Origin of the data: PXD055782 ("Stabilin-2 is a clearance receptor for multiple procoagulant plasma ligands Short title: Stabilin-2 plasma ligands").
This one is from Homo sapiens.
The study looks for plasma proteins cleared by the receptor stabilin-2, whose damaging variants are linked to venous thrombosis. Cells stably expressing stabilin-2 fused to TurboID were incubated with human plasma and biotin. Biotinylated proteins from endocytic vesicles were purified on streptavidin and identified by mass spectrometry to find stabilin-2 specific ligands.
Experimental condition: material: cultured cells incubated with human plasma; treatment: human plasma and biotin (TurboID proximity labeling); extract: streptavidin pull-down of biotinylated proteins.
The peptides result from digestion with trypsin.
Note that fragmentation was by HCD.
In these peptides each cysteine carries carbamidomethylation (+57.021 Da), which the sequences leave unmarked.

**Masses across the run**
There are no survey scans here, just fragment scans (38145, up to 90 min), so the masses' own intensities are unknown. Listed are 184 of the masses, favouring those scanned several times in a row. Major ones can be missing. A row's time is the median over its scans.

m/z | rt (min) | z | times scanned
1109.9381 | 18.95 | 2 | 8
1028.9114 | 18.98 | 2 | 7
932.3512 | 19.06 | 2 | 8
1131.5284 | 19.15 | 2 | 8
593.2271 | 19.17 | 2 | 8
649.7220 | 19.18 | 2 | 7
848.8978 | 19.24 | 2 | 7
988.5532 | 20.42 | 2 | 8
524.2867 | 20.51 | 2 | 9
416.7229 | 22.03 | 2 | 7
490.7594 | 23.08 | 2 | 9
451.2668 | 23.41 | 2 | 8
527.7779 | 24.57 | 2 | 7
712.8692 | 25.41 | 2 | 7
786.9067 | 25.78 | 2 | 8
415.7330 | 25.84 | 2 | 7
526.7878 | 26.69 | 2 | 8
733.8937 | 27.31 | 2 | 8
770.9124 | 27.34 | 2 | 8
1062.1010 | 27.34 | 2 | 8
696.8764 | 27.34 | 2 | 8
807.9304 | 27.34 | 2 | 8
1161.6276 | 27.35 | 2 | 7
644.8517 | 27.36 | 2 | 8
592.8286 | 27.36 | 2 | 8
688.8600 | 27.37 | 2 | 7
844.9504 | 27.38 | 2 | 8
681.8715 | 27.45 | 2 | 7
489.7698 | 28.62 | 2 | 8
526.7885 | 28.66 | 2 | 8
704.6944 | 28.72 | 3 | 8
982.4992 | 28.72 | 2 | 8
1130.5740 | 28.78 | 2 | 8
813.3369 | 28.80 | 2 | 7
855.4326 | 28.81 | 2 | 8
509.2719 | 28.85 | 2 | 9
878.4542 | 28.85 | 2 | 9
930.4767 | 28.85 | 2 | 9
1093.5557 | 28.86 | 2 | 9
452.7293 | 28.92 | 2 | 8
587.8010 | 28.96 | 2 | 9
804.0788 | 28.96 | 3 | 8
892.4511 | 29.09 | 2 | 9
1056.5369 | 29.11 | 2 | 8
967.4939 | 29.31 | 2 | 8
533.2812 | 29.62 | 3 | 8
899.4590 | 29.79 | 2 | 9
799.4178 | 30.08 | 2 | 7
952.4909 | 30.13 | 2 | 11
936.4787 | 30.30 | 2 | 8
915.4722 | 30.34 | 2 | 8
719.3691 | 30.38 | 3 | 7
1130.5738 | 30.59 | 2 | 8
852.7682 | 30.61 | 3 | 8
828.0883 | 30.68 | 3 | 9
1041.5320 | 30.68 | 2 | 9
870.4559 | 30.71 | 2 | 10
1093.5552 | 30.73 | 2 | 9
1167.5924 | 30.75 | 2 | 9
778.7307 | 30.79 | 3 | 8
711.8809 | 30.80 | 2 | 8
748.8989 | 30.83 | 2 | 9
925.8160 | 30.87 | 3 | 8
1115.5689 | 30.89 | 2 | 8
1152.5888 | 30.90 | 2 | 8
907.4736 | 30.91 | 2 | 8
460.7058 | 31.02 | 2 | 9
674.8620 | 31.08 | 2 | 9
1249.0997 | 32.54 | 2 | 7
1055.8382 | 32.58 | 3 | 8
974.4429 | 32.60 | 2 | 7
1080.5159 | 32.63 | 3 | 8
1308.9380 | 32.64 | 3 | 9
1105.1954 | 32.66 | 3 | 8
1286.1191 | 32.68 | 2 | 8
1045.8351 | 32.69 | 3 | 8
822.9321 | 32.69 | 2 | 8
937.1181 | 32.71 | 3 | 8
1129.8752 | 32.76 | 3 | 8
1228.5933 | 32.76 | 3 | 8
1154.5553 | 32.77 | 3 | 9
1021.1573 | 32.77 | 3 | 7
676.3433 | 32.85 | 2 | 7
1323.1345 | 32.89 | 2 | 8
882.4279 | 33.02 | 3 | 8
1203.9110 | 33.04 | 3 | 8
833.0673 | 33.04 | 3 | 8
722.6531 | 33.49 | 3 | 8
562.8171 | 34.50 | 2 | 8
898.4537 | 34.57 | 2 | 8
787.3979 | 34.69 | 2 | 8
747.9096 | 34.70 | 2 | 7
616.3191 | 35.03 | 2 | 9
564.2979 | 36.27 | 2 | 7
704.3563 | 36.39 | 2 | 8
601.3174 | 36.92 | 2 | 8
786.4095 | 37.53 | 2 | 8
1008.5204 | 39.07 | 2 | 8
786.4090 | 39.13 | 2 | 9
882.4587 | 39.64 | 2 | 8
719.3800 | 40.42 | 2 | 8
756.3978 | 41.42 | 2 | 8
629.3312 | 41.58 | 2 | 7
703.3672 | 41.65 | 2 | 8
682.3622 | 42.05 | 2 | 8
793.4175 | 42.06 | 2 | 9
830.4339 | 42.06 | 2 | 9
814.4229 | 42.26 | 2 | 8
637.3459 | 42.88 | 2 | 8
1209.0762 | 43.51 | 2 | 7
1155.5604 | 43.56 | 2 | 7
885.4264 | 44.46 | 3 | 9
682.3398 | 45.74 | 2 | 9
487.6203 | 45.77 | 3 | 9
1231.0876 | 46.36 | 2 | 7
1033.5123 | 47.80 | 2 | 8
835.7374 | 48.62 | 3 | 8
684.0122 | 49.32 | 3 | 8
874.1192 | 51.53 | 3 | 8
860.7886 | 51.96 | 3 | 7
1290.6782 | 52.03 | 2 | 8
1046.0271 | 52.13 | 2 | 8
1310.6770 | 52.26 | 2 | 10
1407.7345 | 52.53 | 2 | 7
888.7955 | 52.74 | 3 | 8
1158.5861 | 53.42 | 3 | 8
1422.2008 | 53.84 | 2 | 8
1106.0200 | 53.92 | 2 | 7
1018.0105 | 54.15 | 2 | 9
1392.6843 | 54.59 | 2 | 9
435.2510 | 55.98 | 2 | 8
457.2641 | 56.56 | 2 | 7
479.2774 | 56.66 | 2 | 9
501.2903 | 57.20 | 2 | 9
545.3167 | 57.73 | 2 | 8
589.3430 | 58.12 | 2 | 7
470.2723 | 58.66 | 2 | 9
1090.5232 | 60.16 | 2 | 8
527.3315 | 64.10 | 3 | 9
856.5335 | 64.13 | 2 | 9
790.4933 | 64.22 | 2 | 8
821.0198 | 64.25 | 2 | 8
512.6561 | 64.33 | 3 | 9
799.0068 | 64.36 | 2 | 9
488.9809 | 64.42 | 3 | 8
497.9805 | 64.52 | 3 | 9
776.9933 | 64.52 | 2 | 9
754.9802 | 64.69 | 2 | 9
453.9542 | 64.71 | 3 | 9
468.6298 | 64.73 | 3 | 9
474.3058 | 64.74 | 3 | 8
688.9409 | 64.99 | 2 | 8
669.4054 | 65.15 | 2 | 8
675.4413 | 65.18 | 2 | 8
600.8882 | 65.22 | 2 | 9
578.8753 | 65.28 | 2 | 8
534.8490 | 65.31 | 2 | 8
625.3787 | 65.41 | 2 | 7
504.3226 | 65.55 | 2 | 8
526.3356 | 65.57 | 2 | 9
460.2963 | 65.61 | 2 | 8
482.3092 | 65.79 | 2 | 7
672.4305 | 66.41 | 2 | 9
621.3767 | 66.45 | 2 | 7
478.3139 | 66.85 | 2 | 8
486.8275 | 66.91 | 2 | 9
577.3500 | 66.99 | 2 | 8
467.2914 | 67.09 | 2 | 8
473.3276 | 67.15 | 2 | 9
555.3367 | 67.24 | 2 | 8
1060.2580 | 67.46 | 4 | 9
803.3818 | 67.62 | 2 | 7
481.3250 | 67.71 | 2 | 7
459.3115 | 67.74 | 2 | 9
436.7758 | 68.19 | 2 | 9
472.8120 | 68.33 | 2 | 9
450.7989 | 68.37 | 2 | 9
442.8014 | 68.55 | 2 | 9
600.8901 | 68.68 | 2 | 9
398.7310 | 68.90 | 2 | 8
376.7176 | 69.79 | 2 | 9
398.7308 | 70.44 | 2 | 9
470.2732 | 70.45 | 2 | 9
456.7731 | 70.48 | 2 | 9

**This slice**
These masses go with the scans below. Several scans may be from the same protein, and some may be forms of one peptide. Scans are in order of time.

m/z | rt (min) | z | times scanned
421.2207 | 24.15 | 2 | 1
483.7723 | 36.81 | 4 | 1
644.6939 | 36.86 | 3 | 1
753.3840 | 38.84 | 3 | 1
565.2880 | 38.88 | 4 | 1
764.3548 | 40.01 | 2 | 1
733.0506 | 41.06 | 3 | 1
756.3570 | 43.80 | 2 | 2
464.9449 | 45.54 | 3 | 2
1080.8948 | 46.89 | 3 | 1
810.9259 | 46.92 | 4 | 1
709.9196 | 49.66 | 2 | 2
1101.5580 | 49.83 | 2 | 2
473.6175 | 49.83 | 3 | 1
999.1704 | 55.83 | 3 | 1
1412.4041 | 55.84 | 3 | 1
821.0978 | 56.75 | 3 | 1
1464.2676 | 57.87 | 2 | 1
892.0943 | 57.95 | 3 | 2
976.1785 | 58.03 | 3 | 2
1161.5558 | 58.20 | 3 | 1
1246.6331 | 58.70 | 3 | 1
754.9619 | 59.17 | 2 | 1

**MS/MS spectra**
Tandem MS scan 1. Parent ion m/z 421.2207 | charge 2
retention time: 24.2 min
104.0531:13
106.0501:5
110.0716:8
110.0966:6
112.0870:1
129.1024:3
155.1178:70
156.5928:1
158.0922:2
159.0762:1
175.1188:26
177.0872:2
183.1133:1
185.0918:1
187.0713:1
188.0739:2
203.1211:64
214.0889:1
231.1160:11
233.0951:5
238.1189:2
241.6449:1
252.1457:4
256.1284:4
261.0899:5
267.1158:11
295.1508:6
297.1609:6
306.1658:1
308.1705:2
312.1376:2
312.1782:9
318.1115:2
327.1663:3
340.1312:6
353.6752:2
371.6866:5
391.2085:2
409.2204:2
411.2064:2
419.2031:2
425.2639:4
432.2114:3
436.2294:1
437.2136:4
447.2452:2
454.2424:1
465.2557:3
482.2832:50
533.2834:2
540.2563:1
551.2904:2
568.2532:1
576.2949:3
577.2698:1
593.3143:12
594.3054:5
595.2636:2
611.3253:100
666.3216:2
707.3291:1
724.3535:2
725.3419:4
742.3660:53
Peptide call: VMEGLHR
Match confidence: 0.99
Annotated peaks: 175.1188 is y1, 312.1782 is y2, 425.2639 is y3, 482.2832 is y4, 241.6449 is y4²⁺, 611.3253 is y5, 306.1658 is y5²⁺, 742.3660 is y6, 371.6866 is y6²⁺, 231.1160 is b2, 158.0922 is y1-NH3, 295.1508 is y2-NH3, 465.2557 is y4-NH3, 593.3143 is y5-H2O, 297.1609 is y5-H2O²⁺, 724.3535 is y6-H2O, 725.3419 is y6-NH3, 203.1211 is a2, 159.0762 is EG-CO internal, 187.0713 is EG internal, 233.0951 is ME-CO internal, 261.0899 is ME internal, 308.1705 is GLH internal, 318.1115 is MEG internal, 437.2136 is EGLH internal, 104.0531 is M immonium, 110.0716 is H immonium, 112.0870 is R-NH3 immonium

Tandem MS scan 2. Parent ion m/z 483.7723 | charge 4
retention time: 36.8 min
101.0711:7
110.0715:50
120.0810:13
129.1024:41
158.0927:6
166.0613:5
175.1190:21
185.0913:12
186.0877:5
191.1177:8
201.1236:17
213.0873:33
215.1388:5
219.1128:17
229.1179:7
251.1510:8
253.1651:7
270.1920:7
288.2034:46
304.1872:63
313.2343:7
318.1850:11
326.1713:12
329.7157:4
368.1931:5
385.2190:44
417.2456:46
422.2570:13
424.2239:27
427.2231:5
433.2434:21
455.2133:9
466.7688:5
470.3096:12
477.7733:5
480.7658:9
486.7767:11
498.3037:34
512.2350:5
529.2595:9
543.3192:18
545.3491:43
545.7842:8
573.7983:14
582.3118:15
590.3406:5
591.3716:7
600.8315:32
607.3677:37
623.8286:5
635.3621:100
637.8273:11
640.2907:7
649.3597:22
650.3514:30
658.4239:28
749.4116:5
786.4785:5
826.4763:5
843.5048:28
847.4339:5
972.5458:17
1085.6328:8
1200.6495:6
Peptide call: LRDLHPDLEGQLKELR
Match confidence: 0.99
Annotated peaks: 175.1190 is y1, 288.2034 is y2, 417.2456 is y3, 658.4239 is y5, 329.7157 is y5²⁺, 786.4785 is y6, 843.5048 is y7, 422.2570 is y7²⁺, 972.5458 is y8, 486.7767 is y8²⁺, 1085.6328 is y9, 543.3192 is y9²⁺, 1200.6495 is y10, 600.8315 is y10²⁺, 649.3597 is y11²⁺, 433.2434 is y11³⁺, 270.1920 is b2, 385.2190 is b3, 498.3037 is b4, 635.3621 is b5, 318.1850 is b5²⁺, 847.4339 is b7, 424.2239 is b7²⁺, 480.7658 is b8²⁺, 573.7983 is b10²⁺, 637.8273 is b11²⁺, 158.0927 is y1-NH3, 826.4763 is y7-NH3, 477.7733 is y8-H2O²⁺, 253.1651 is b2-NH3, 368.1931 is b3-NH3, 749.4116 is b13-H2O²⁺, 470.3096 is a4, 607.3677 is a5, 185.0913 is PD-CO internal, 186.0877 is GQ internal, 201.1236 is DL-CO internal, 213.0873 is PD internal, 229.1179 is DL internal, 251.1510 is LH internal, 326.1713 is PDL internal, 455.2133 is PDLE internal, 512.2350 is PDLEG internal, 640.2907 is PDLEGQ internal, 101.0711 is Q immonium, 110.0715 is H immonium

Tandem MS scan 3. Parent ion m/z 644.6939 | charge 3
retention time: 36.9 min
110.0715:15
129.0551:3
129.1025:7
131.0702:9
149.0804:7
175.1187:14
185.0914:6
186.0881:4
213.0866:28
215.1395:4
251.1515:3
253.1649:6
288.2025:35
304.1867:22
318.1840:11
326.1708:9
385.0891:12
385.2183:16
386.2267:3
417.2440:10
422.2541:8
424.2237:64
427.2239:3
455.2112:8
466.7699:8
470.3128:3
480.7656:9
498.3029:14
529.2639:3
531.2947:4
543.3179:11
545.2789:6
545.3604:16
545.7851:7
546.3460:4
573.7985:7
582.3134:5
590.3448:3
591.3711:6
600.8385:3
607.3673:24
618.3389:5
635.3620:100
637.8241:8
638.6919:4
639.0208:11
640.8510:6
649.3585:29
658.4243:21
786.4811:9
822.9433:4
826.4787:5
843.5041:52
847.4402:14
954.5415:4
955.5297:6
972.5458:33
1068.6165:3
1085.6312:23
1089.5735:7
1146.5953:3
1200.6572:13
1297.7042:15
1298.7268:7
Same neutral mass as scan 2, at another charge and at about the same time. Shared peaks include scan 2's y6, y7, y7²⁺, y8, y9, y9²⁺, y10 and y11²⁺.
Peptide call: LRDLHPDLEGQLKELR
Match confidence: 0.99
Annotated peaks: 175.1187 is y1, 288.2025 is y2, 417.2440 is y3, 658.4243 is y5, 786.4811 is y6, 843.5041 is y7, 422.2541 is y7²⁺, 972.5458 is y8, 1085.6312 is y9, 543.3179 is y9²⁺, 1200.6572 is y10, 1297.7042 is y11, 649.3585 is y11²⁺, 385.2183 is b3, 498.3029 is b4, 635.3620 is b5, 318.1840 is b5²⁺, 847.4402 is b7, 424.2237 is b7²⁺, 480.7656 is b8²⁺, 1089.5735 is b9, 1146.5953 is b10, 573.7985 is b10²⁺, 637.8241 is b11²⁺, 822.9433 is b14²⁺, 826.4787 is y7-NH3, 954.5415 is y8-H2O, 640.8510 is y11-NH3²⁺, 253.1649 is b2-NH3, 618.3389 is b5-NH3, 607.3673 is a5, 638.6919 is precursor-H2O³⁺, 639.0208 is precursor-NH3³⁺, 185.0914 is PD-CO internal, 186.0881 is GQ internal, 213.0866 is PD internal, 251.1515 is LH internal, 326.1708 is PDL internal, 455.2112 is PDLE internal, 110.0715 is H immonium

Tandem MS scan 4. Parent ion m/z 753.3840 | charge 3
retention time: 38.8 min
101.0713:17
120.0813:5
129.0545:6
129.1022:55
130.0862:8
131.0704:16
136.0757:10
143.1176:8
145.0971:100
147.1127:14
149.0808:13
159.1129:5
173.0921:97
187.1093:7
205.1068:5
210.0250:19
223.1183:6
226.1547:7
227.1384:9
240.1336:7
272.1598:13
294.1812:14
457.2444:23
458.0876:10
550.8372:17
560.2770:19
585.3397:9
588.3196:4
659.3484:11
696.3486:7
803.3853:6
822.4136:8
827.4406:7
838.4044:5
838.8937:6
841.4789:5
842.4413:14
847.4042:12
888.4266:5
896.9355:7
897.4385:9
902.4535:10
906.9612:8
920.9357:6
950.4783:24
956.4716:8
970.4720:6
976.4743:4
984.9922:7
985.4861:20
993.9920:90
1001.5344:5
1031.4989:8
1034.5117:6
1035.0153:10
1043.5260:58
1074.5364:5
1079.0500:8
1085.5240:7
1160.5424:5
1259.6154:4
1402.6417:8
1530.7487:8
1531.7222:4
Peptide call: TAVSSELRTEVEENQKYFK
Match confidence: 0.99
Annotated peaks: 147.1127 is y1, 294.1812 is y2, 457.2444 is y3, 585.3397 is y4, 827.4406 is y6, 1085.5240 is y8, 842.4413 is y13²⁺, 906.9612 is y14²⁺, 950.4783 is y15²⁺, 993.9920 is y16²⁺, 1043.5260 is y17²⁺, 1079.0500 is y18²⁺, 173.0921 is b2, 272.1598 is b3, 1074.5364 is b10, 129.1022 is y1-H2O, 130.0862 is y1-NH3, 984.9922 is y16-H2O²⁺, 985.4861 is y16-NH3²⁺, 1034.5117 is y17-H2O²⁺, 1035.0153 is y17-NH3²⁺, 145.0971 is a2, 159.1129 is VS-CO internal, 187.1093 is VS internal, 101.0713 is Q immonium, 120.0813 is F immonium, 136.0757 is Y immonium

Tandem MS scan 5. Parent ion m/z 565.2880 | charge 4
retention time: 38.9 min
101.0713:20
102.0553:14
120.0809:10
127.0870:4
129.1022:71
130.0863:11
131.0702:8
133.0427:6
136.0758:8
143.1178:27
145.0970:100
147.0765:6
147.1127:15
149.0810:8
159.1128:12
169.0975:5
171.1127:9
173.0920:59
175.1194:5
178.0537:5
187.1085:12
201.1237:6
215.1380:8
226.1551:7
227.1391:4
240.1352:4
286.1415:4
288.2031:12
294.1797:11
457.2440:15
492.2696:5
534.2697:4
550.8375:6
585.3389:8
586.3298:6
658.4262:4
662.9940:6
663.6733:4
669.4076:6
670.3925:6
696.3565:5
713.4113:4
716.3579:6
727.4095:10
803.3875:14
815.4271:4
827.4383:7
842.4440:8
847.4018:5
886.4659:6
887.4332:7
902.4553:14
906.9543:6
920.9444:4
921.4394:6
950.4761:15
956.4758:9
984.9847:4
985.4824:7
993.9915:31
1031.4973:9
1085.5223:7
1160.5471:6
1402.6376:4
The same neutral mass as scan 4, in a different charge state and at about the same time. The peaks in common include scan 4's y3, y4, y6, y8, y13²⁺, y14²⁺, y15²⁺ and y16²⁺.
Peptide call: TAVSSELRTEVEENQKYFK
Match confidence: 0.99
Annotated peaks: 147.1127 is y1, 294.1797 is y2, 457.2440 is y3, 585.3389 is y4, 827.4383 is y6, 956.4758 is y7, 1085.5223 is y8, 842.4440 is y13²⁺, 906.9543 is y14²⁺, 950.4761 is y15²⁺, 993.9915 is y16²⁺, 662.9940 is y16³⁺, 173.0920 is b2, 716.3579 is b13²⁺, 129.1022 is y1-H2O, 130.0863 is y1-NH3, 534.2697 is y8-H2O²⁺, 984.9847 is y16-H2O²⁺, 985.4824 is y16-NH3²⁺, 145.0970 is a2, 143.1178 is AV-CO internal, 159.1128 is VS-CO internal, 169.0975 is VS-H2O internal, 171.1127 is AV internal, 187.1085 is VS internal, 101.0713 is Q immonium, 102.0553 is E immonium, 120.0809 is F immonium, 136.0758 is Y immonium

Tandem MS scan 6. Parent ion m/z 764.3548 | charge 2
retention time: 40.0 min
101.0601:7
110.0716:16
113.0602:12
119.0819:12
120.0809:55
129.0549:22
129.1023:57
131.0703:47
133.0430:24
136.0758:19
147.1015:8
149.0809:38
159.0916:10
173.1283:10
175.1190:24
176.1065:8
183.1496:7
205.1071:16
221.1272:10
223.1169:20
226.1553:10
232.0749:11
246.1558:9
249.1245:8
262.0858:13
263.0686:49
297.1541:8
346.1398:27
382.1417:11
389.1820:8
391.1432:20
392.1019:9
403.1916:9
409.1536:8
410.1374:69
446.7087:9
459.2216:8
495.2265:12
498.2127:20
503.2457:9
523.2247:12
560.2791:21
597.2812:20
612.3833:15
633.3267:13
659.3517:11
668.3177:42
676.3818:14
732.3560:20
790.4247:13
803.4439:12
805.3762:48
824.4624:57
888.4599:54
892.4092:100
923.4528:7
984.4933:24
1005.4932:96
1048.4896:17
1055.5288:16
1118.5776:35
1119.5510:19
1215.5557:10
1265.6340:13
Peptide call: M(+15.99)DFILSHAVYCR
Match confidence: 0.99
Annotated peaks: 175.1190 is y1, 498.2127 is y3, 597.2812 is y4, 668.3177 is y5, 805.3762 is y6, 403.1916 is y6²⁺, 892.4092 is y7, 446.7087 is y7²⁺, 1005.4932 is y8, 503.2457 is y8²⁺, 1118.5776 is y9, 1265.6340 is y10, 633.3267 is y10²⁺, 263.0686 is b2, 410.1374 is b3, 523.2247 is b4, 346.1398 is b3-CH4SO, 459.2216 is b4-CH4SO, 382.1417 is a3, 495.2265 is a4, 732.3560 is precursor-CH4SO²⁺, 110.0716 is H immonium, 120.0809 is F immonium, 133.0430 is C(cam) immonium, 136.0758 is Y immonium
Likely co-fragmented peptide: FTCACPDGM(+15.99)LLAR (2+, m/z 764.34): 246.1558 is y2, 249.1245 is b2, 409.1536 is b3, 676.3818 is y6, 888.4599 is y8, 1048.4896 is y9

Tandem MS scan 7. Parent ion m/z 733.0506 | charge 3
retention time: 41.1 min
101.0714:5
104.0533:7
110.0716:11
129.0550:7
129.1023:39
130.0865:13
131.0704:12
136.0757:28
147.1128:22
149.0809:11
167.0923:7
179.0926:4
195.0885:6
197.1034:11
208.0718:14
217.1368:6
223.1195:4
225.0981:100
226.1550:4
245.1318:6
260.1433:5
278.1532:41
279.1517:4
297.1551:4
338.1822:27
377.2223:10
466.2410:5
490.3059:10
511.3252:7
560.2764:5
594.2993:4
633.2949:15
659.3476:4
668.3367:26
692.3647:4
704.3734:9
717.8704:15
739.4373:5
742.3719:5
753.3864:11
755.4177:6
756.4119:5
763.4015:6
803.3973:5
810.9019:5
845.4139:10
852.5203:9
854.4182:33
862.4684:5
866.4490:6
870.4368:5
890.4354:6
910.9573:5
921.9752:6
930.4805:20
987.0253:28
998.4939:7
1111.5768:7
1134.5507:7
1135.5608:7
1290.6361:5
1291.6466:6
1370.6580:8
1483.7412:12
Peptide call: SHIQQLRVEEDVASDLVMK
Match confidence: 0.99
Annotated peaks: 147.1128 is y1, 278.1532 is y2, 377.2223 is y3, 490.3059 is y4, 692.3647 is y6, 763.4015 is y7, 862.4684 is y8, 866.4490 is y15²⁺, 930.4805 is y16²⁺, 987.0253 is y17²⁺, 225.0981 is b2, 338.1822 is b3, 466.2410 is b4, 594.2993 is b5, 668.3367 is b11²⁺, 717.8704 is b12²⁺, 753.3864 is b13²⁺, 854.4182 is b15²⁺, 910.9573 is b16²⁺, 129.1023 is y1-H2O, 130.0865 is y1-NH3, 260.1433 is y2-H2O, 921.9752 is y16-NH3²⁺, 845.4139 is b15-H2O²⁺, 197.1034 is a2, 101.0714 is Q immonium, 104.0533 is M immonium, 110.0716 is H immonium

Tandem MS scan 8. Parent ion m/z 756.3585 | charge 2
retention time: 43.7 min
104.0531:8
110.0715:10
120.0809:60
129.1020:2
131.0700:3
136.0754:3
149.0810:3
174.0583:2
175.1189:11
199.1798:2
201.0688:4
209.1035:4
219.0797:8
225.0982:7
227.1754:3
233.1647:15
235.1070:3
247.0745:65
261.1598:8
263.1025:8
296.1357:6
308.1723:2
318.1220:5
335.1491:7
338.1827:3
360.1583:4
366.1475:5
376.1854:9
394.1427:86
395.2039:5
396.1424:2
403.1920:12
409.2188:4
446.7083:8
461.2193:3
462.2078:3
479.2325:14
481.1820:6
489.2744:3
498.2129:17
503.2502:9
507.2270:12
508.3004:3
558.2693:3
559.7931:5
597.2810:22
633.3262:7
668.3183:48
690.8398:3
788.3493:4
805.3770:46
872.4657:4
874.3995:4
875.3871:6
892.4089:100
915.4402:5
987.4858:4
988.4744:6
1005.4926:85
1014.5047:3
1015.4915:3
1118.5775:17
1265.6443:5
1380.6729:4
Compared with scan 6, this peptide measures about 15.99 Da lighter. The peaks in common include scan 6's y6²⁺, y7, y7²⁺, y8, y8²⁺, y9, y10 and y10²⁺. Shifted by that mass: scan 6's b2 to 247.0745, b3 to 394.1427, b4 to 507.2270.
Peptide call: MDFILSHAVYCR
Match confidence: 0.99
Annotated peaks: 175.1189 is y1, 335.1491 is y2, 498.2129 is y3, 597.2810 is y4, 668.3183 is y5, 805.3770 is y6, 403.1920 is y6²⁺, 892.4089 is y7, 446.7083 is y7²⁺, 1005.4926 is y8, 503.2502 is y8²⁺, 1118.5775 is y9, 559.7931 is y9²⁺, 1265.6443 is y10, 633.3262 is y10²⁺, 1380.6729 is y11, 690.8398 is y11²⁺, 247.0745 is b2, 394.1427 is b3, 507.2270 is b4, 915.4402 is b8, 1014.5047 is b9, 318.1220 is y2-NH3, 481.1820 is y3-NH3, 788.3493 is y6-NH3, 874.3995 is y7-H2O, 875.3871 is y7-NH3, 987.4858 is y8-H2O, 988.4744 is y8-NH3, 219.0797 is a2, 366.1475 is a3, 479.2325 is a4, 199.1798 is IL-CO internal, 209.1035 is HA internal, 225.0982 is SH internal, 227.1754 is IL internal, 233.1647 is FI-CO internal, 235.1070 is DF-CO internal, 261.1598 is FI internal, 263.1025 is DF internal, 296.1357 is SHA internal, 308.1723 is HAV internal, 338.1827 is LSH internal, 376.1854 is DFI internal, 395.2039 is SHAV internal, 409.2188 is LSHA internal, 489.2744 is DFIL internal, 104.0531 is M immonium, 110.0715 is H immonium, 120.0809 is F immonium, 136.0754 is Y immonium

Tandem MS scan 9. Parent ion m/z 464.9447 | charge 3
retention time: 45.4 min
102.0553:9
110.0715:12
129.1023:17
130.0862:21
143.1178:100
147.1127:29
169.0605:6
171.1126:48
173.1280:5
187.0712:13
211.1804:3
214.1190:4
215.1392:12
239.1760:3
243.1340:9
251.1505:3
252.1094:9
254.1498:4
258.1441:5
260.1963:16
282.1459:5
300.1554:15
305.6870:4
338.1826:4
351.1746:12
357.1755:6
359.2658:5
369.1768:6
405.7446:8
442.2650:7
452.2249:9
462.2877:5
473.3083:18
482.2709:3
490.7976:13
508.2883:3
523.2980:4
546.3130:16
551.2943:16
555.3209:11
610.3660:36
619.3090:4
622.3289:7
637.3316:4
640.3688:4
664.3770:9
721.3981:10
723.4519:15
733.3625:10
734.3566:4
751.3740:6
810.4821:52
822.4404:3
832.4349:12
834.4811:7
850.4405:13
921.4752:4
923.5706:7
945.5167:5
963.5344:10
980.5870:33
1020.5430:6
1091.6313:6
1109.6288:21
Peptide call: LGIEGLSLHNVLK
Match confidence: 0.99
Annotated peaks: 147.1127 is y1, 260.1963 is y2, 359.2658 is y3, 473.3083 is y4, 610.3660 is y5, 305.6870 is y5²⁺, 723.4519 is y6, 810.4821 is y7, 405.7446 is y7²⁺, 923.5706 is y8, 462.2877 is y8²⁺, 980.5870 is y9, 490.7976 is y9²⁺, 1109.6288 is y10, 555.3209 is y10²⁺, 640.3688 is y12²⁺, 171.1126 is b2, 129.1023 is y1-H2O, 130.0862 is y1-NH3, 546.3130 is y10-H2O²⁺, 143.1178 is a2, 169.0605 is EG-H2O internal, 187.0712 is EG internal, 214.1190 is NV internal, 215.1392 is IE-CO internal, 243.1340 is IE internal, 251.1505 is LH internal, 252.1094 is HN internal, 258.1441 is GLS internal, 282.1459 is GIE-H2O internal, 300.1554 is GIE internal, 338.1826 is SLH internal, 351.1746 is HNV internal, 357.1755 is GIEG internal, 452.2249 is SLHN internal, 102.0553 is E immonium, 110.0715 is H immonium

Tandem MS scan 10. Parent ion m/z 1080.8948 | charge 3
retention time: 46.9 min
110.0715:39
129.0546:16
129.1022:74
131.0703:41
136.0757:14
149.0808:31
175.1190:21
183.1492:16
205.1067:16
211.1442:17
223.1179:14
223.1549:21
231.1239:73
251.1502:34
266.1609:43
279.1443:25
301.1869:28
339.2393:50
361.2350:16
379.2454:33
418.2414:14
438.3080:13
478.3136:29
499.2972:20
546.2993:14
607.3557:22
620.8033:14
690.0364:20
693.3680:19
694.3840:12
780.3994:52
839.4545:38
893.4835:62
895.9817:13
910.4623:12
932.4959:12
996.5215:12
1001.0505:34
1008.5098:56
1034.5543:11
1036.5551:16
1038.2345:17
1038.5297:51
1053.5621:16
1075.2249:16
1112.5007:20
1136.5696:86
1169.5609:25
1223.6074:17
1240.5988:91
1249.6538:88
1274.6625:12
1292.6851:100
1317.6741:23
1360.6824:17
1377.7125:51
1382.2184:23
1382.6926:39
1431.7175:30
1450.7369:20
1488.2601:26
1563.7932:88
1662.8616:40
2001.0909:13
Peptide call: KHLVESTNEMAPLKVWQLQDLSFQTAAR
Match confidence: 0.99
Annotated peaks: 175.1190 is y1, 418.2414 is y4, 546.2993 is y5, 693.3680 is y6, 780.3994 is y7, 893.4835 is y8, 1008.5098 is y9, 1136.5696 is y10, 1249.6538 is y11, 1377.7125 is y12, 1563.7932 is y13, 1662.8616 is y14, 895.9817 is y15²⁺, 2001.0909 is y17, 1001.0505 is y17²⁺, 1317.6741 is y23²⁺, 1431.7175 is y25²⁺, 1488.2601 is y26²⁺, 266.1609 is b2, 379.2454 is b3, 478.3136 is b4, 607.3557 is b5, 694.3840 is b6, 1038.5297 is b9, 1169.5609 is b10, 1240.5988 is b11, 620.8033 is b11²⁺, 1450.7369 is b13, 839.4545 is b15²⁺, 932.4959 is b16²⁺, 996.5215 is b17²⁺, 1274.6625 is b22²⁺, 1360.6824 is y12-NH3, 361.2350 is b3-H2O, 1075.2249 is precursor-NH3³⁺, 183.1492 is PL-CO internal, 211.1442 is PL internal, 223.1549 is HL-CO internal, 251.1502 is HL internal, 339.2393 is PLK internal, 438.3080 is PLKV internal, 110.0715 is H immonium

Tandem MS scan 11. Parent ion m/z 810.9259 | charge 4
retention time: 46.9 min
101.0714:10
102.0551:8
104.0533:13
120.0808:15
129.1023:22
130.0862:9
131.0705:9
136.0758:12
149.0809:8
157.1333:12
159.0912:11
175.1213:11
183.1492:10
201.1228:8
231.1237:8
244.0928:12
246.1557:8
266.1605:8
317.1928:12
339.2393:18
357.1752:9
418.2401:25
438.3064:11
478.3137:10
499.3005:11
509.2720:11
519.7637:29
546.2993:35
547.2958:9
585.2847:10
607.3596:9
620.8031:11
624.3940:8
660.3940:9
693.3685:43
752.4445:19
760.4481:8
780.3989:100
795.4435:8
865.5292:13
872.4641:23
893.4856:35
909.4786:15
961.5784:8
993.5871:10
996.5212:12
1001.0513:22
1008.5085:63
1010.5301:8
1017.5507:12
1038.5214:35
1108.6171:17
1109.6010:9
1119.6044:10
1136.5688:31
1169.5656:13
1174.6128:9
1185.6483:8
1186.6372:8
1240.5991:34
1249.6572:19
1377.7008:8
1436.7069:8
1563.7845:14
The same neutral mass as scan 10, in a different charge state and at about the same time. Recurring here: scan 10's y7, y8, y9, y10, y11, y12, y13 and y17²⁺.
Peptide call: KHLVESTNEMAPLKVWQLQDLSFQTAAR
Match confidence: 0.99
Annotated peaks: 175.1213 is y1, 246.1557 is y2, 317.1928 is y3, 418.2401 is y4, 546.2993 is y5, 693.3685 is y6, 780.3989 is y7, 893.4856 is y8, 1008.5085 is y9, 1136.5688 is y10, 1249.6572 is y11, 1377.7008 is y12, 1563.7845 is y13, 1001.0513 is y17²⁺, 266.1605 is b2, 478.3137 is b4, 607.3596 is b5, 795.4435 is b7, 909.4786 is b8, 1038.5214 is b9, 519.7637 is b9²⁺, 1169.5656 is b10, 585.2847 is b10²⁺, 1240.5991 is b11, 620.8031 is b11²⁺, 996.5212 is b17²⁺, 1174.6128 is b20²⁺, 1010.5301 is a9, 201.1228 is LS internal, 244.0928 is NE internal, 339.2393 is PLK internal, 357.1752 is LQD internal, 438.3064 is PLKV internal, 752.4445 is PLKVWQ internal, 101.0714 is Q immonium, 102.0551 is E immonium, 104.0533 is M immonium, 120.0808 is F immonium, 159.0912 is W immonium

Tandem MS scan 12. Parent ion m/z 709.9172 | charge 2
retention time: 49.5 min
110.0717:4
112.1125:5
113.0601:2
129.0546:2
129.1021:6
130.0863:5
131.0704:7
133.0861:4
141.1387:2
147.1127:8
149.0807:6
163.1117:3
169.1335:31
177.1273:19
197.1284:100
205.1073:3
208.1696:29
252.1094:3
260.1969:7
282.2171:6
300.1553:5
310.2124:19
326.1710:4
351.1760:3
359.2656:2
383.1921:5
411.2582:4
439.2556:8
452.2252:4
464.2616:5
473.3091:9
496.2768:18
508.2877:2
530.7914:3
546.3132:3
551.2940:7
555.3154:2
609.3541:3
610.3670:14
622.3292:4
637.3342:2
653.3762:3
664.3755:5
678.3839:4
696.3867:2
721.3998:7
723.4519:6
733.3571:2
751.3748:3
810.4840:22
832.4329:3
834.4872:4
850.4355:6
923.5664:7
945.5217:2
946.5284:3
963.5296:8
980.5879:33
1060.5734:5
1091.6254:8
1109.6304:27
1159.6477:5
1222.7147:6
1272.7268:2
Compared with scan 9, this peptide measures about 26.01 Da heavier. The peaks in common include scan 9's y4, y5, y6, y7, y8, y9, y10 and y10²⁺.
Peptide call: (+26.02)-LGIEGLSLHNVLK
Match confidence: 0.80
Annotated peaks: 147.1127 is y1, 260.1969 is y2, 359.2656 is y3, 473.3091 is y4, 610.3670 is y5, 723.4519 is y6, 810.4840 is y7, 923.5664 is y8, 980.5879 is y9, 1109.6304 is y10, 555.3154 is y10²⁺, 1222.7147 is y11, 197.1284 is b2, 310.2124 is b3, 439.2556 is b4, 496.2768 is b5, 609.3541 is b6, 696.3867 is b7, 946.5284 is b9, 1060.5734 is b10, 530.7914 is b10²⁺, 1159.6477 is b11, 1272.7268 is b12, 129.1021 is y1-H2O, 130.0863 is y1-NH3, 1091.6254 is y10-H2O, 546.3132 is y10-H2O²⁺, 678.3839 is b7-H2O, 112.1125 is a1, 169.1335 is a2, 282.2171 is a3, 411.2582 is a4, 252.1094 is HN internal, 300.1553 is GIE internal, 351.1760 is HNV internal, 452.2252 is SLHN internal, 464.2616 is LHNV internal, 110.0717 is H immonium

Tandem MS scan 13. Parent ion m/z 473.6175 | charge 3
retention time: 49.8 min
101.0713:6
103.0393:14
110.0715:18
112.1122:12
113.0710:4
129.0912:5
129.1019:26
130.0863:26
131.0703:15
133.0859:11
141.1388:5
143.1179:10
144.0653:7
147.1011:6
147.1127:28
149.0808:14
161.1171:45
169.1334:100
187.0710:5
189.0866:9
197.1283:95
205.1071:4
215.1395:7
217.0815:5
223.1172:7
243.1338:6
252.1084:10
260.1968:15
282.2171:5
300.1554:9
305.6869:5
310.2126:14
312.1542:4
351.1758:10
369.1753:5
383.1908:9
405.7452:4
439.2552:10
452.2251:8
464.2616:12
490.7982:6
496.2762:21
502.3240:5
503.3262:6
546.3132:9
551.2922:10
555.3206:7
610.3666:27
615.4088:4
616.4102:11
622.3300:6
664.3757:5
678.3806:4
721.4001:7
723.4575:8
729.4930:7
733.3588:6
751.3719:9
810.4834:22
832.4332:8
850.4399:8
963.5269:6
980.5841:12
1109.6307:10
Relative to scan 9, the neutral mass is about 26.02 Da heavier. Shared peaks include scan 9's y5²⁺, y6, y7, y7²⁺, y9, y9²⁺, y10 and y10²⁺. Shifted by that mass: that scan's b2 to 197.1283.
Peptide call: (+26.02)-LGIEGLSLHNVLK
Match confidence: 0.90
Annotated peaks: 147.1127 is y1, 260.1968 is y2, 610.3666 is y5, 305.6869 is y5²⁺, 723.4575 is y6, 810.4834 is y7, 405.7452 is y7²⁺, 980.5841 is y9, 490.7982 is y9²⁺, 1109.6307 is y10, 555.3206 is y10²⁺, 197.1283 is b2, 310.2126 is b3, 439.2552 is b4, 496.2762 is b5, 129.1019 is y1-H2O, 130.0863 is y1-NH3, 546.3132 is y10-H2O²⁺, 678.3806 is b7-H2O, 112.1122 is a1, 169.1334 is a2, 282.2171 is a3, 187.0710 is EG internal, 215.1395 is IE-CO internal, 243.1338 is IE internal, 252.1084 is HN internal, 300.1554 is GIE internal, 351.1758 is HNV internal, 452.2251 is SLHN internal, 464.2616 is LHNV internal, 110.0715 is H immonium

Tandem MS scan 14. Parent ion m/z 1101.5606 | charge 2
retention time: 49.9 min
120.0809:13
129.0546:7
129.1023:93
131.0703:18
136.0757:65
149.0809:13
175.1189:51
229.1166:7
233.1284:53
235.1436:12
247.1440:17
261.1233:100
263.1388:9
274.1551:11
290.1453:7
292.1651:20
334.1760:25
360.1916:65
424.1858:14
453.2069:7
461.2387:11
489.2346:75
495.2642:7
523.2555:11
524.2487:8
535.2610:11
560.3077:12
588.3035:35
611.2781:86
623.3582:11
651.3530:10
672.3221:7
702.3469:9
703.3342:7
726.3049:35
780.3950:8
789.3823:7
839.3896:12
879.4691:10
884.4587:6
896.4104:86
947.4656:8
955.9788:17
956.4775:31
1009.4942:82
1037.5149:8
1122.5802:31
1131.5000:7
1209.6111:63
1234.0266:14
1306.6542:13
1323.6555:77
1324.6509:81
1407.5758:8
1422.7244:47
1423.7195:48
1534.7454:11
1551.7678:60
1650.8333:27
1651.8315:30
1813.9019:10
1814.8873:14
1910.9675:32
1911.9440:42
Peptide call: KYPYVEVNSILGIDSAYDR
Match confidence: 0.99
Annotated peaks: 175.1189 is y1, 290.1453 is y2, 453.2069 is y3, 524.2487 is y4, 611.2781 is y5, 726.3049 is y6, 839.3896 is y7, 896.4104 is y8, 1009.4942 is y9, 1122.5802 is y10, 1209.6111 is y11, 1323.6555 is y12, 1422.7244 is y13, 1551.7678 is y14, 1650.8333 is y15, 1813.9019 is y16, 955.9788 is y17²⁺, 1037.5149 is y18²⁺, 292.1651 is b2, 651.3530 is b5, 780.3950 is b6, 879.4691 is b7, 1534.7454 is y14-NH3, 947.4656 is y17-NH3²⁺, 274.1551 is b2-H2O, 535.2610 is b4-NH3, 588.3035 is b10-H2O²⁺, 623.3582 is a5, 229.1166 is VE internal, 233.1284 is YP-CO internal, 235.1436 is YV-CO internal, 261.1233 is YP internal, 263.1388 is YV internal, 360.1916 is PYV internal, 424.1858 is YPY internal, 489.2346 is PYVE internal, 523.2555 is YPYV internal, 702.3469 is PYVEVN internal, 136.0757 is Y immonium, 956.4775 is y17²⁺+i, 1324.6509 is y12+i, 1423.7195 is y13+i, 1651.8315 is y15+i

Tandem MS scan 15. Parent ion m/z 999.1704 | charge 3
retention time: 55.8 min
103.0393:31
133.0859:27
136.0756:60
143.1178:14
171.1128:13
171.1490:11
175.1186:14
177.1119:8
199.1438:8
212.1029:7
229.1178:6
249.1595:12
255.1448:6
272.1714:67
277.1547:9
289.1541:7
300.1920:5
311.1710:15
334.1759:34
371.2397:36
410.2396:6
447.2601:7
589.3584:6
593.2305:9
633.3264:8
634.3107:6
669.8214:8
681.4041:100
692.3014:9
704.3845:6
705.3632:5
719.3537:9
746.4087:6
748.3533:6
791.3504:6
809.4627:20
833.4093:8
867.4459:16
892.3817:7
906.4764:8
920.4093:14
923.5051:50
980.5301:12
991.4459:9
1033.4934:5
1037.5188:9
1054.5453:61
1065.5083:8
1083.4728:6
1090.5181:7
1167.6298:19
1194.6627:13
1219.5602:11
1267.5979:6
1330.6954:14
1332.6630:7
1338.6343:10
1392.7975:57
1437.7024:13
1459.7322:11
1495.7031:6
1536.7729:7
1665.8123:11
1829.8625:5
Peptide call: AVYLGELPHDQDVVEYIMNQPNVVPR
Match confidence: 0.99
Annotated peaks: 175.1186 is y1, 272.1714 is y2, 371.2397 is y3, 681.4041 is y6, 809.4627 is y7, 923.5051 is y8, 1054.5453 is y9, 1167.6298 is y10, 1330.6954 is y11, 1459.7322 is y12, 171.1128 is b2, 334.1759 is b3, 447.2601 is b4, 633.3264 is b6, 746.4087 is b7, 1338.6343 is b12, 669.8214 is b12²⁺, 1437.7024 is b13, 719.3537 is b13²⁺, 1536.7729 is b14, 1665.8123 is b15, 833.4093 is b15²⁺, 255.1448 is y2-NH3, 906.4764 is y8-NH3, 1037.5188 is y9-NH3, 143.1178 is a2, 171.1490 is VV-CO internal, 199.1438 is VV internal, 212.1029 is PN internal, 229.1178 is VE internal, 249.1595 is YL-CO internal, 277.1547 is YL internal, 311.1710 is PNV internal, 410.2396 is PNVV internal, 593.2305 is PHDQD internal, 692.3014 is PHDQDV internal, 136.0756 is Y immonium

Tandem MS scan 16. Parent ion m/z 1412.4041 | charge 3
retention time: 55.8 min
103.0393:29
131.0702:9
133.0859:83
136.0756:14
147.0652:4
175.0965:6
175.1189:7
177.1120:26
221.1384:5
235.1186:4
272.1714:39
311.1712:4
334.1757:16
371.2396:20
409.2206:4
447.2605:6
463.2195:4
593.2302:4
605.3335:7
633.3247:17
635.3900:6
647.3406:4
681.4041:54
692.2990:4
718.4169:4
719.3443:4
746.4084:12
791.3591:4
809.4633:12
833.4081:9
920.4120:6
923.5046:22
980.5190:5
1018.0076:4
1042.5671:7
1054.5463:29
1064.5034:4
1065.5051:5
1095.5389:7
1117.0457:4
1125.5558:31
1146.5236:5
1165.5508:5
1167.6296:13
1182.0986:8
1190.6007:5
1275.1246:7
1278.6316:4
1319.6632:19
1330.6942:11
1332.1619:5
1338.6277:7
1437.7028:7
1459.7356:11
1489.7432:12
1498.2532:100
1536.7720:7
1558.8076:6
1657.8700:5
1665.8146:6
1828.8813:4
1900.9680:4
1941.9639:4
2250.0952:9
Peptide call: ILETTTFFQRAVYLGELPHDQDVVEYIMNQPNVVPR as its M+3 isotope
Match confidence: 0.85
Annotated peaks: 175.1189 is y1, 272.1714 is y2, 371.2396 is y3, 681.4041 is y6, 809.4633 is y7, 923.5046 is y8, 1054.5463 is y9, 1167.6296 is y10, 1330.6942 is y11, 1459.7356 is y12, 1558.8076 is y13, 1657.8700 is y14, 1900.9680 is y16, 2250.0952 is y19, 1125.5558 is y19²⁺, 1182.0986 is y20²⁺, 1275.1246 is y22²⁺, 1498.2532 is y26²⁺, 1117.0457 is y19-NH3²⁺, 1489.7432 is y26-NH3²⁺, 235.1186 is PH internal, 311.1712 is PNV internal, 334.1757 is AVY internal, 447.2605 is AVYL internal, 463.2195 is YLGE internal, 593.2302 is PHDQD internal, 692.2990 is PHDQDV internal, 136.0756 is Y immonium

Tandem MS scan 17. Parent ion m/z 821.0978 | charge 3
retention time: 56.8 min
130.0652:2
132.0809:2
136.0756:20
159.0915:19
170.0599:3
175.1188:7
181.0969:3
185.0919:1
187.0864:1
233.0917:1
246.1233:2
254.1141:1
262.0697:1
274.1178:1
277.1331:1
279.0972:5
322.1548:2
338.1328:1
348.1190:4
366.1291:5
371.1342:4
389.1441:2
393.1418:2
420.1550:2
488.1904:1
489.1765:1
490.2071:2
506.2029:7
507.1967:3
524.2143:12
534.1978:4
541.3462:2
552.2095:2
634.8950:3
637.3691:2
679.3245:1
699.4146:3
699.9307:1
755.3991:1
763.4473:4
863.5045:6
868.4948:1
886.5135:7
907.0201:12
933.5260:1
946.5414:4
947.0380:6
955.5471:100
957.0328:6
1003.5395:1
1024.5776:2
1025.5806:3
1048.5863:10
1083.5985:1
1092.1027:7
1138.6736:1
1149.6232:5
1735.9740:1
Peptide call: YN(+0.98)SWPSSLQELLRPTFPGVIR
Match confidence: 0.98
Annotated peaks: 175.1188 is y1, 541.3462 is y5, 886.5135 is y8, 634.8950 is y11²⁺, 699.4146 is y12²⁺, 763.4473 is y13²⁺, 863.5045 is y15²⁺, 907.0201 is y16²⁺, 955.5471 is y17²⁺, 1048.5863 is y18²⁺, 1092.1027 is y19²⁺, 1149.6232 is y20²⁺, 279.0972 is b2, 366.1291 is b3, 552.2095 is b4, 1025.5806 is y9-NH3, 1138.6736 is y10-NH3, 946.5414 is y17-H2O²⁺, 947.0380 is y17-NH3²⁺, 1083.5985 is y19-NH3²⁺, 262.0697 is b2-NH3, 348.1190 is b3-H2O, 534.1978 is b4-H2O, 338.1328 is a3, 524.2143 is a4, 185.0919 is PS internal, 246.1233 is SW-CO internal, 274.1178 is SW internal, 371.1342 is N(+0.98)SW-H2O internal, 389.1441 is N(+0.98)SW internal, 136.0756 is Y immonium, 159.0915 is W immonium

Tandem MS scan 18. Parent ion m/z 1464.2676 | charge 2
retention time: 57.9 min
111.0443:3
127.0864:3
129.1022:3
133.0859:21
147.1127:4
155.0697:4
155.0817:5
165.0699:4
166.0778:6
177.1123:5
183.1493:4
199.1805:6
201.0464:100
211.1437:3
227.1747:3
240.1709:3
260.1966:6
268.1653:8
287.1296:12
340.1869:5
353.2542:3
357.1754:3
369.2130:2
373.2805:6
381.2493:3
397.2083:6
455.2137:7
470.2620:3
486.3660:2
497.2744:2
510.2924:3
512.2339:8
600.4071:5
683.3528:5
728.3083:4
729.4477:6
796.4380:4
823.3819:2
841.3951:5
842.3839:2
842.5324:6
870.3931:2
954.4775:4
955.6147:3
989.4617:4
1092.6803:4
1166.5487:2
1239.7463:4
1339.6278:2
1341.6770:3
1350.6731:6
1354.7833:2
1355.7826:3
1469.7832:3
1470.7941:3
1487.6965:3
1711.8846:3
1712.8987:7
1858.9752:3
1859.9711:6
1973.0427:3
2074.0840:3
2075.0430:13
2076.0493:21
Peptide call: IIGPLEDSELFN(+0.98)QDDFHLLENIILK as its M+1 isotope
Match confidence: 0.50
Other contenders: IIGPLEDSELFNQ(+0.98)DDFHLLENIILK as its M+1 isotope [0.25]; IIGPLEDSELFNQDDFHLLENIILK as its M+2 isotope [0.10]
A deamidated peptide is hard to tell from a heavier isotope of the unmodified one.
Annotated peaks (first sequence): 147.1127 is y1, 260.1966 is y2, 373.2805 is y3, 486.3660 is y4, 600.4071 is y5, 729.4477 is y6, 842.5324 is y7, 955.6147 is y8, 1092.6803 is y9, 1239.7463 is y10, 1354.7833 is y11, 1469.7832 is y12, 1712.8987 is y14, 1859.9711 is y15, 1973.0427 is y16, 1350.6731 is y23²⁺, 227.1747 is b2, 381.2493 is b4, 954.4775 is b9, 129.1022 is y1-H2O, 1341.6770 is y23-H2O²⁺, 199.1805 is a2, 353.2542 is a4, 268.1653 is IGP internal, 340.1869 is PLE internal, 357.1754 is LEN internal, 397.2083 is GPLE internal, 455.2137 is PLED internal, 470.2620 is LLEN internal, 1355.7826 is y11+i, 1470.7941 is y12+i

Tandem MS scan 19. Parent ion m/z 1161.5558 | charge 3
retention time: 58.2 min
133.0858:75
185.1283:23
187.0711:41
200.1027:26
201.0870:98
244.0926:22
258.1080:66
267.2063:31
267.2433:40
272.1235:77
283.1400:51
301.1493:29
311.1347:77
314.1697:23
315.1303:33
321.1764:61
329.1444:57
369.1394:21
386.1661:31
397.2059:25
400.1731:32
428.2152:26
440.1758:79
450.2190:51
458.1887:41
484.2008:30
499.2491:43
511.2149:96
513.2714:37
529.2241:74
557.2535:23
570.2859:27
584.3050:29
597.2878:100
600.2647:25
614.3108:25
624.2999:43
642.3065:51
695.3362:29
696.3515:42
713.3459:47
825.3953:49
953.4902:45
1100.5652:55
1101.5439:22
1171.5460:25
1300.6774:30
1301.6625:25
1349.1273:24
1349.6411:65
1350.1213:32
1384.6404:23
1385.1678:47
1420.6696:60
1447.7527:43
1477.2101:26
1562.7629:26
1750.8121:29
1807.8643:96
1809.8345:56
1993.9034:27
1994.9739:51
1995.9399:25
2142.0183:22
Peptide call: EGAAEALAAGADIAEFSVGGMDFSLFKEVFESSK as its M+2 isotope
Match confidence: 0.99
Annotated peaks: 321.1764 is y3, 450.2190 is y4, 597.2878 is y5, 696.3515 is y6, 825.3953 is y7, 953.4902 is y8, 1100.5652 is y9, 1300.6774 is y11, 1447.7527 is y12, 1562.7629 is y13, 1750.8121 is y15, 1807.8643 is y16, 1349.1273 is y25²⁺, 1384.6404 is y26²⁺, 187.0711 is b2, 258.1080 is b3, 329.1444 is b4, 458.1887 is b5, 529.2241 is b6, 642.3065 is b7, 713.3459 is b8, 311.1347 is b4-H2O, 440.1758 is b5-H2O, 511.2149 is b6-H2O, 624.2999 is b7-H2O, 695.3362 is b8-H2O, 301.1493 is a4, 614.3108 is a7, 185.1283 is AL internal, 200.1027 is GAA internal, 201.0870 is AE internal, 244.0926 is GAD internal, 272.1235 is AAE internal, 314.1697 is EAL internal, 315.1303 is AGAD internal

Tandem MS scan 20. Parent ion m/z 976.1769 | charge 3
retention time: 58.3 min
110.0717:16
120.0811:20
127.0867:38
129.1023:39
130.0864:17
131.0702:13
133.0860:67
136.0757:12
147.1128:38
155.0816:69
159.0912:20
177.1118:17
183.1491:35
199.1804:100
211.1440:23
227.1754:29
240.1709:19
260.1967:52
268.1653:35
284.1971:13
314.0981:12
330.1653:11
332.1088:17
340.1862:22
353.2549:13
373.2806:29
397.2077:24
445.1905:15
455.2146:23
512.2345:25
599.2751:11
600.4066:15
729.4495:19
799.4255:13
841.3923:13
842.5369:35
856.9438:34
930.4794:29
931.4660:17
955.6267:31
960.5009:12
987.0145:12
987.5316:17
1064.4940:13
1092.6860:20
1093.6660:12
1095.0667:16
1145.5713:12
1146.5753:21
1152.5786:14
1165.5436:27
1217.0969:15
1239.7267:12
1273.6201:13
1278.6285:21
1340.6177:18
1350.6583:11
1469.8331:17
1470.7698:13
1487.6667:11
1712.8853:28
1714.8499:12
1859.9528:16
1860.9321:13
Peptide call: IIGPLEDSELFN(+0.98)QDDFHLLENIILK
Match confidence: 0.90
Annotated peaks: 147.1128 is y1, 260.1967 is y2, 373.2806 is y3, 600.4066 is y5, 729.4495 is y6, 842.5369 is y7, 955.6267 is y8, 1092.6860 is y9, 1239.7267 is y10, 799.4255 is y13²⁺, 1712.8853 is y14, 856.9438 is y14²⁺, 1859.9528 is y15, 930.4794 is y15²⁺, 987.0145 is y16²⁺, 1095.0667 is y18²⁺, 1152.5786 is y19²⁺, 1217.0969 is y20²⁺, 1273.6201 is y21²⁺, 1350.6583 is y23²⁺, 227.1754 is b2, 284.1971 is b3, 129.1023 is y1-H2O, 130.0864 is y1-NH3, 199.1804 is a2, 127.0867 is GP-CO internal, 155.0816 is GP internal, 183.1491 is PL-CO internal, 211.1440 is PL internal, 268.1653 is IGP internal, 314.0981 is EDS-H2O internal, 330.1653 is SEL internal, 332.1088 is EDS internal, 340.1862 is PLE internal, 397.2077 is GPLE internal, 445.1905 is LEDS internal, 455.2146 is PLED internal, 110.0717 is H immonium, 120.0811 is F immonium

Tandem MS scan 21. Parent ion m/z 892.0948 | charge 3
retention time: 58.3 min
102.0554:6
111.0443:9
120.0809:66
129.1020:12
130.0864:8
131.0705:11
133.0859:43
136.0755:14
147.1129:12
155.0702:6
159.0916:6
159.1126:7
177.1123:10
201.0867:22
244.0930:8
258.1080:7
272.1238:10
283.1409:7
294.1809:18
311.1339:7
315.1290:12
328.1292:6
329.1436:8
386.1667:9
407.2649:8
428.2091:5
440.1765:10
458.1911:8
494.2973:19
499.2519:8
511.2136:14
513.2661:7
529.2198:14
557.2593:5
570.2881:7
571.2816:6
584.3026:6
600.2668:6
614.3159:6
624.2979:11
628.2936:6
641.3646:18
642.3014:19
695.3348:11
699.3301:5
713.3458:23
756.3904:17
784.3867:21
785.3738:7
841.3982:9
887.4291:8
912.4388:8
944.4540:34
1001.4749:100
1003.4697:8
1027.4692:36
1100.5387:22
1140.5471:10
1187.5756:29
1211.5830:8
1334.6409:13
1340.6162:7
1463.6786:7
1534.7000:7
Peptide call: EGAAEALAAGADIAEFSVGGMDFSLFK
Match confidence: 0.99
Annotated peaks: 147.1129 is y1, 294.1809 is y2, 407.2649 is y3, 494.2973 is y4, 641.3646 is y5, 756.3904 is y6, 887.4291 is y7, 944.4540 is y8, 1001.4749 is y9, 1100.5387 is y10, 1187.5756 is y11, 1334.6409 is y12, 1463.6786 is y13, 1534.7000 is y14, 258.1080 is b3, 329.1436 is b4, 458.1911 is b5, 529.2198 is b6, 642.3014 is b7, 713.3458 is b8, 784.3867 is b9, 841.3982 is b10, 912.4388 is b11, 1027.4692 is b12, 1140.5471 is b13, 1211.5830 is b14, 1340.6162 is b15, 129.1020 is y1-H2O, 130.0864 is y1-NH3, 311.1339 is b4-H2O, 440.1765 is b5-H2O, 511.2136 is b6-H2O, 624.2979 is b7-H2O, 695.3348 is b8-H2O, 102.0554 is a1, 614.3159 is a7, 201.0867 is AE internal, 244.0930 is GAD internal, 272.1238 is AAE internal, 315.1290 is AGAD internal, 120.0809 is F immonium

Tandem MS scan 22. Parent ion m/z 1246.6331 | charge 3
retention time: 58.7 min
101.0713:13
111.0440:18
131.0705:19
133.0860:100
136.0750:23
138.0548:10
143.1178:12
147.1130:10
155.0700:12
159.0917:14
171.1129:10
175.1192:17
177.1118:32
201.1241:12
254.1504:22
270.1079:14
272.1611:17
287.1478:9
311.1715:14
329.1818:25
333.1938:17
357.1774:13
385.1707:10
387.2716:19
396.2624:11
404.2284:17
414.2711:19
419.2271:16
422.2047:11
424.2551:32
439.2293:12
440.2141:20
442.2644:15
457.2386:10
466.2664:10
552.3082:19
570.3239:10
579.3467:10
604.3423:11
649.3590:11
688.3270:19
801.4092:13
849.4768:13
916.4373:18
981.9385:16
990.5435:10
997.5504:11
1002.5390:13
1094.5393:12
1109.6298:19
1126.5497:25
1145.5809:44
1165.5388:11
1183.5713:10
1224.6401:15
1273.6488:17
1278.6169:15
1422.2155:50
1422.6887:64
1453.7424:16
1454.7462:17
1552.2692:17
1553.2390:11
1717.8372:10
Peptide call: GTLGLQPGDSALFINGLHM(+15.99)DLDTQ(+0.98)DIFSLFDVLR as its M+2 isotope
Match confidence: 0.40
Other contenders: GTLGLQP(+15.99)GDSALFINGLHMDLDTQDIFSLFDVLR as its M+3 isotope [0.25]; GTLGLQPGDSALFIN(+0.98)GLHM(+15.99)DLDTQDIFSLFDVLR as its M+2 isotope [0.15]; GTLGLQPGDSALFINGLHM(+15.99)DLDTQDIFSLFDVLR as its M+3 isotope [0.10]
Annotated peaks (first sequence): 175.1192 is y1, 387.2716 is y3, 649.3590 is y5, 849.4768 is y7, 1109.6298 is y9, 1454.7462 is y12, 1126.5497 is y19²⁺, 1183.5713 is y20²⁺, 272.1611 is b3, 329.1818 is b4, 442.2644 is b5, 570.3239 is b6, 254.1504 is b3-H2O, 311.1715 is b4-H2O, 424.2551 is b5-H2O, 552.3082 is b6-H2O, 414.2711 is a5, 270.1079 is PGD internal, 419.2271 is SALF internal, 101.0713 is Q immonium

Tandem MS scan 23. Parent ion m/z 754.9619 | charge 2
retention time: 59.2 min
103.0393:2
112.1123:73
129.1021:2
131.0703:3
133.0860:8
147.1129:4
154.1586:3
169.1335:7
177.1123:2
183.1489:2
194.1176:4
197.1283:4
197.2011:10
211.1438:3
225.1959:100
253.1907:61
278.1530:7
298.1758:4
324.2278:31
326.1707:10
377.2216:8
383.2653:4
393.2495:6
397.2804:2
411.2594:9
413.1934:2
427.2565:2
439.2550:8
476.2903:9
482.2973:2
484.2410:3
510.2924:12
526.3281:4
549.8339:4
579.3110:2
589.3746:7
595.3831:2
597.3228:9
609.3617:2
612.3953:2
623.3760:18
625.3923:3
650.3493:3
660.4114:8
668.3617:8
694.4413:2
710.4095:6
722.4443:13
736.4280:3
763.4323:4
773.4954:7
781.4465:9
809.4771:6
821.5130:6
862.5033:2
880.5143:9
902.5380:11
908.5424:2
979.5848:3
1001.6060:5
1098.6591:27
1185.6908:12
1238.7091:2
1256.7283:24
Peptide call: (+26.02)-ILASPVELALVVMK
Match confidence: 0.80
Annotated peaks: 147.1129 is y1, 278.1530 is y2, 377.2216 is y3, 476.2903 is y4, 589.3746 is y5, 660.4114 is y6, 773.4954 is y7, 902.5380 is y8, 1001.6060 is y9, 1098.6591 is y10, 549.8339 is y10²⁺, 1185.6908 is y11, 1256.7283 is y12, 253.1907 is b2, 324.2278 is b3, 411.2594 is b4, 736.4280 is b7, 129.1021 is y1-H2O, 1238.7091 is y12-H2O, 393.2495 is b4-H2O, 112.1123 is a1, 225.1959 is a2, 383.2653 is a4, 169.1335 is PV-CO internal, 197.1283 is PV internal, 326.1707 is PVE internal, 397.2804 is LALV internal, 427.2565 is ELAL internal, 439.2550 is PVEL internal, 510.2924 is PVELA internal, 623.3760 is PVELAL internal

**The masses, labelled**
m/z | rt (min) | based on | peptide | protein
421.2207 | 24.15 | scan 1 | VMEGLHR | UGGT1
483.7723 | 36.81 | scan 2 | LRDLHPDLEGQLKELR | UGGT1
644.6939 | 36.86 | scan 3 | LRDLHPDLEGQLKELR | UGGT1
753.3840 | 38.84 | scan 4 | TAVSSELRTEVEENQKYFK | UGGT1
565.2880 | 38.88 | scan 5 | TAVSSELRTEVEENQKYFK | UGGT1
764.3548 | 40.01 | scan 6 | M(+15.99)DFILSHAVYCR | UGGT1
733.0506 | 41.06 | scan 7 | SHIQQLRVEEDVASDLVMK | UGGT1
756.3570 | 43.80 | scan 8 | MDFILSHAVYCR | UGGT1
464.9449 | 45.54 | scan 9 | LGIEGLSLHNVLK | UGGT1
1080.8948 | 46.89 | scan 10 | KHLVESTNEMAPLKVWQLQDLSFQTAAR | UGGT1
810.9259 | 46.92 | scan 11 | KHLVESTNEMAPLKVWQLQDLSFQTAAR | UGGT1
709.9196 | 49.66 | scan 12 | (+26.02)-LGIEGLSLHNVLK (uncertain) | UGGT1, if the peptide is right
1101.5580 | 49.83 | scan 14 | KYPYVEVNSILGIDSAYDR | UGGT1
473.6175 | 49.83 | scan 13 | (+26.02)-LGIEGLSLHNVLK | UGGT1
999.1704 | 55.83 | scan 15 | AVYLGELPHDQDVVEYIMNQPNVVPR | UGGT1
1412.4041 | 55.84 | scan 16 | ILETTTFFQRAVYLGELPHDQDVVEYIMNQPNVVPR as its M+3 isotope | UGGT1
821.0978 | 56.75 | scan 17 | YN(+0.98)SWPSSLQELLRPTFPGVIR | UGGT1
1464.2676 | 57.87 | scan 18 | IIGPLEDSELFN(+0.98)QDDFHLLENIILK as its M+1 isotope (uncertain) | UGGT1
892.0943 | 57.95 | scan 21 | EGAAEALAAGADIAEFSVGGMDFSLFK | UGGT1
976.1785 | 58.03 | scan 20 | IIGPLEDSELFN(+0.98)QDDFHLLENIILK | UGGT1
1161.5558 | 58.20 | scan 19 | EGAAEALAAGADIAEFSVGGMDFSLFKEVFESSK as its M+2 isotope | UGGT1
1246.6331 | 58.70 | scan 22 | GTLGLQPGDSALFINGLHM(+15.99)DLDTQ(+0.98)DIFSLFDVLR as its M+2 isotope (modification uncertain) | UGGT1
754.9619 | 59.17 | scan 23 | (+26.02)-ILASPVELALVVMK (uncertain) | UGGT1, if the peptide is right

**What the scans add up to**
- Scans 1, 2, 3, 4, 5, 6, 7, 8, 9, 10, 11, 13, 14, 15, 16, 17, 18, 19, 20, 21 and 22: 15 peptides of UDP-glucose:glycoprotein glucosyltransferase 1 (UGGT1, Q9NYU2). These scans cover residues 290-333, 363-415, 420-439, 470-490, 596-614, 659-694, 836-881, 899-923 and 931-949 of its 1555 residues. Scans 12 and 23 may belong here too.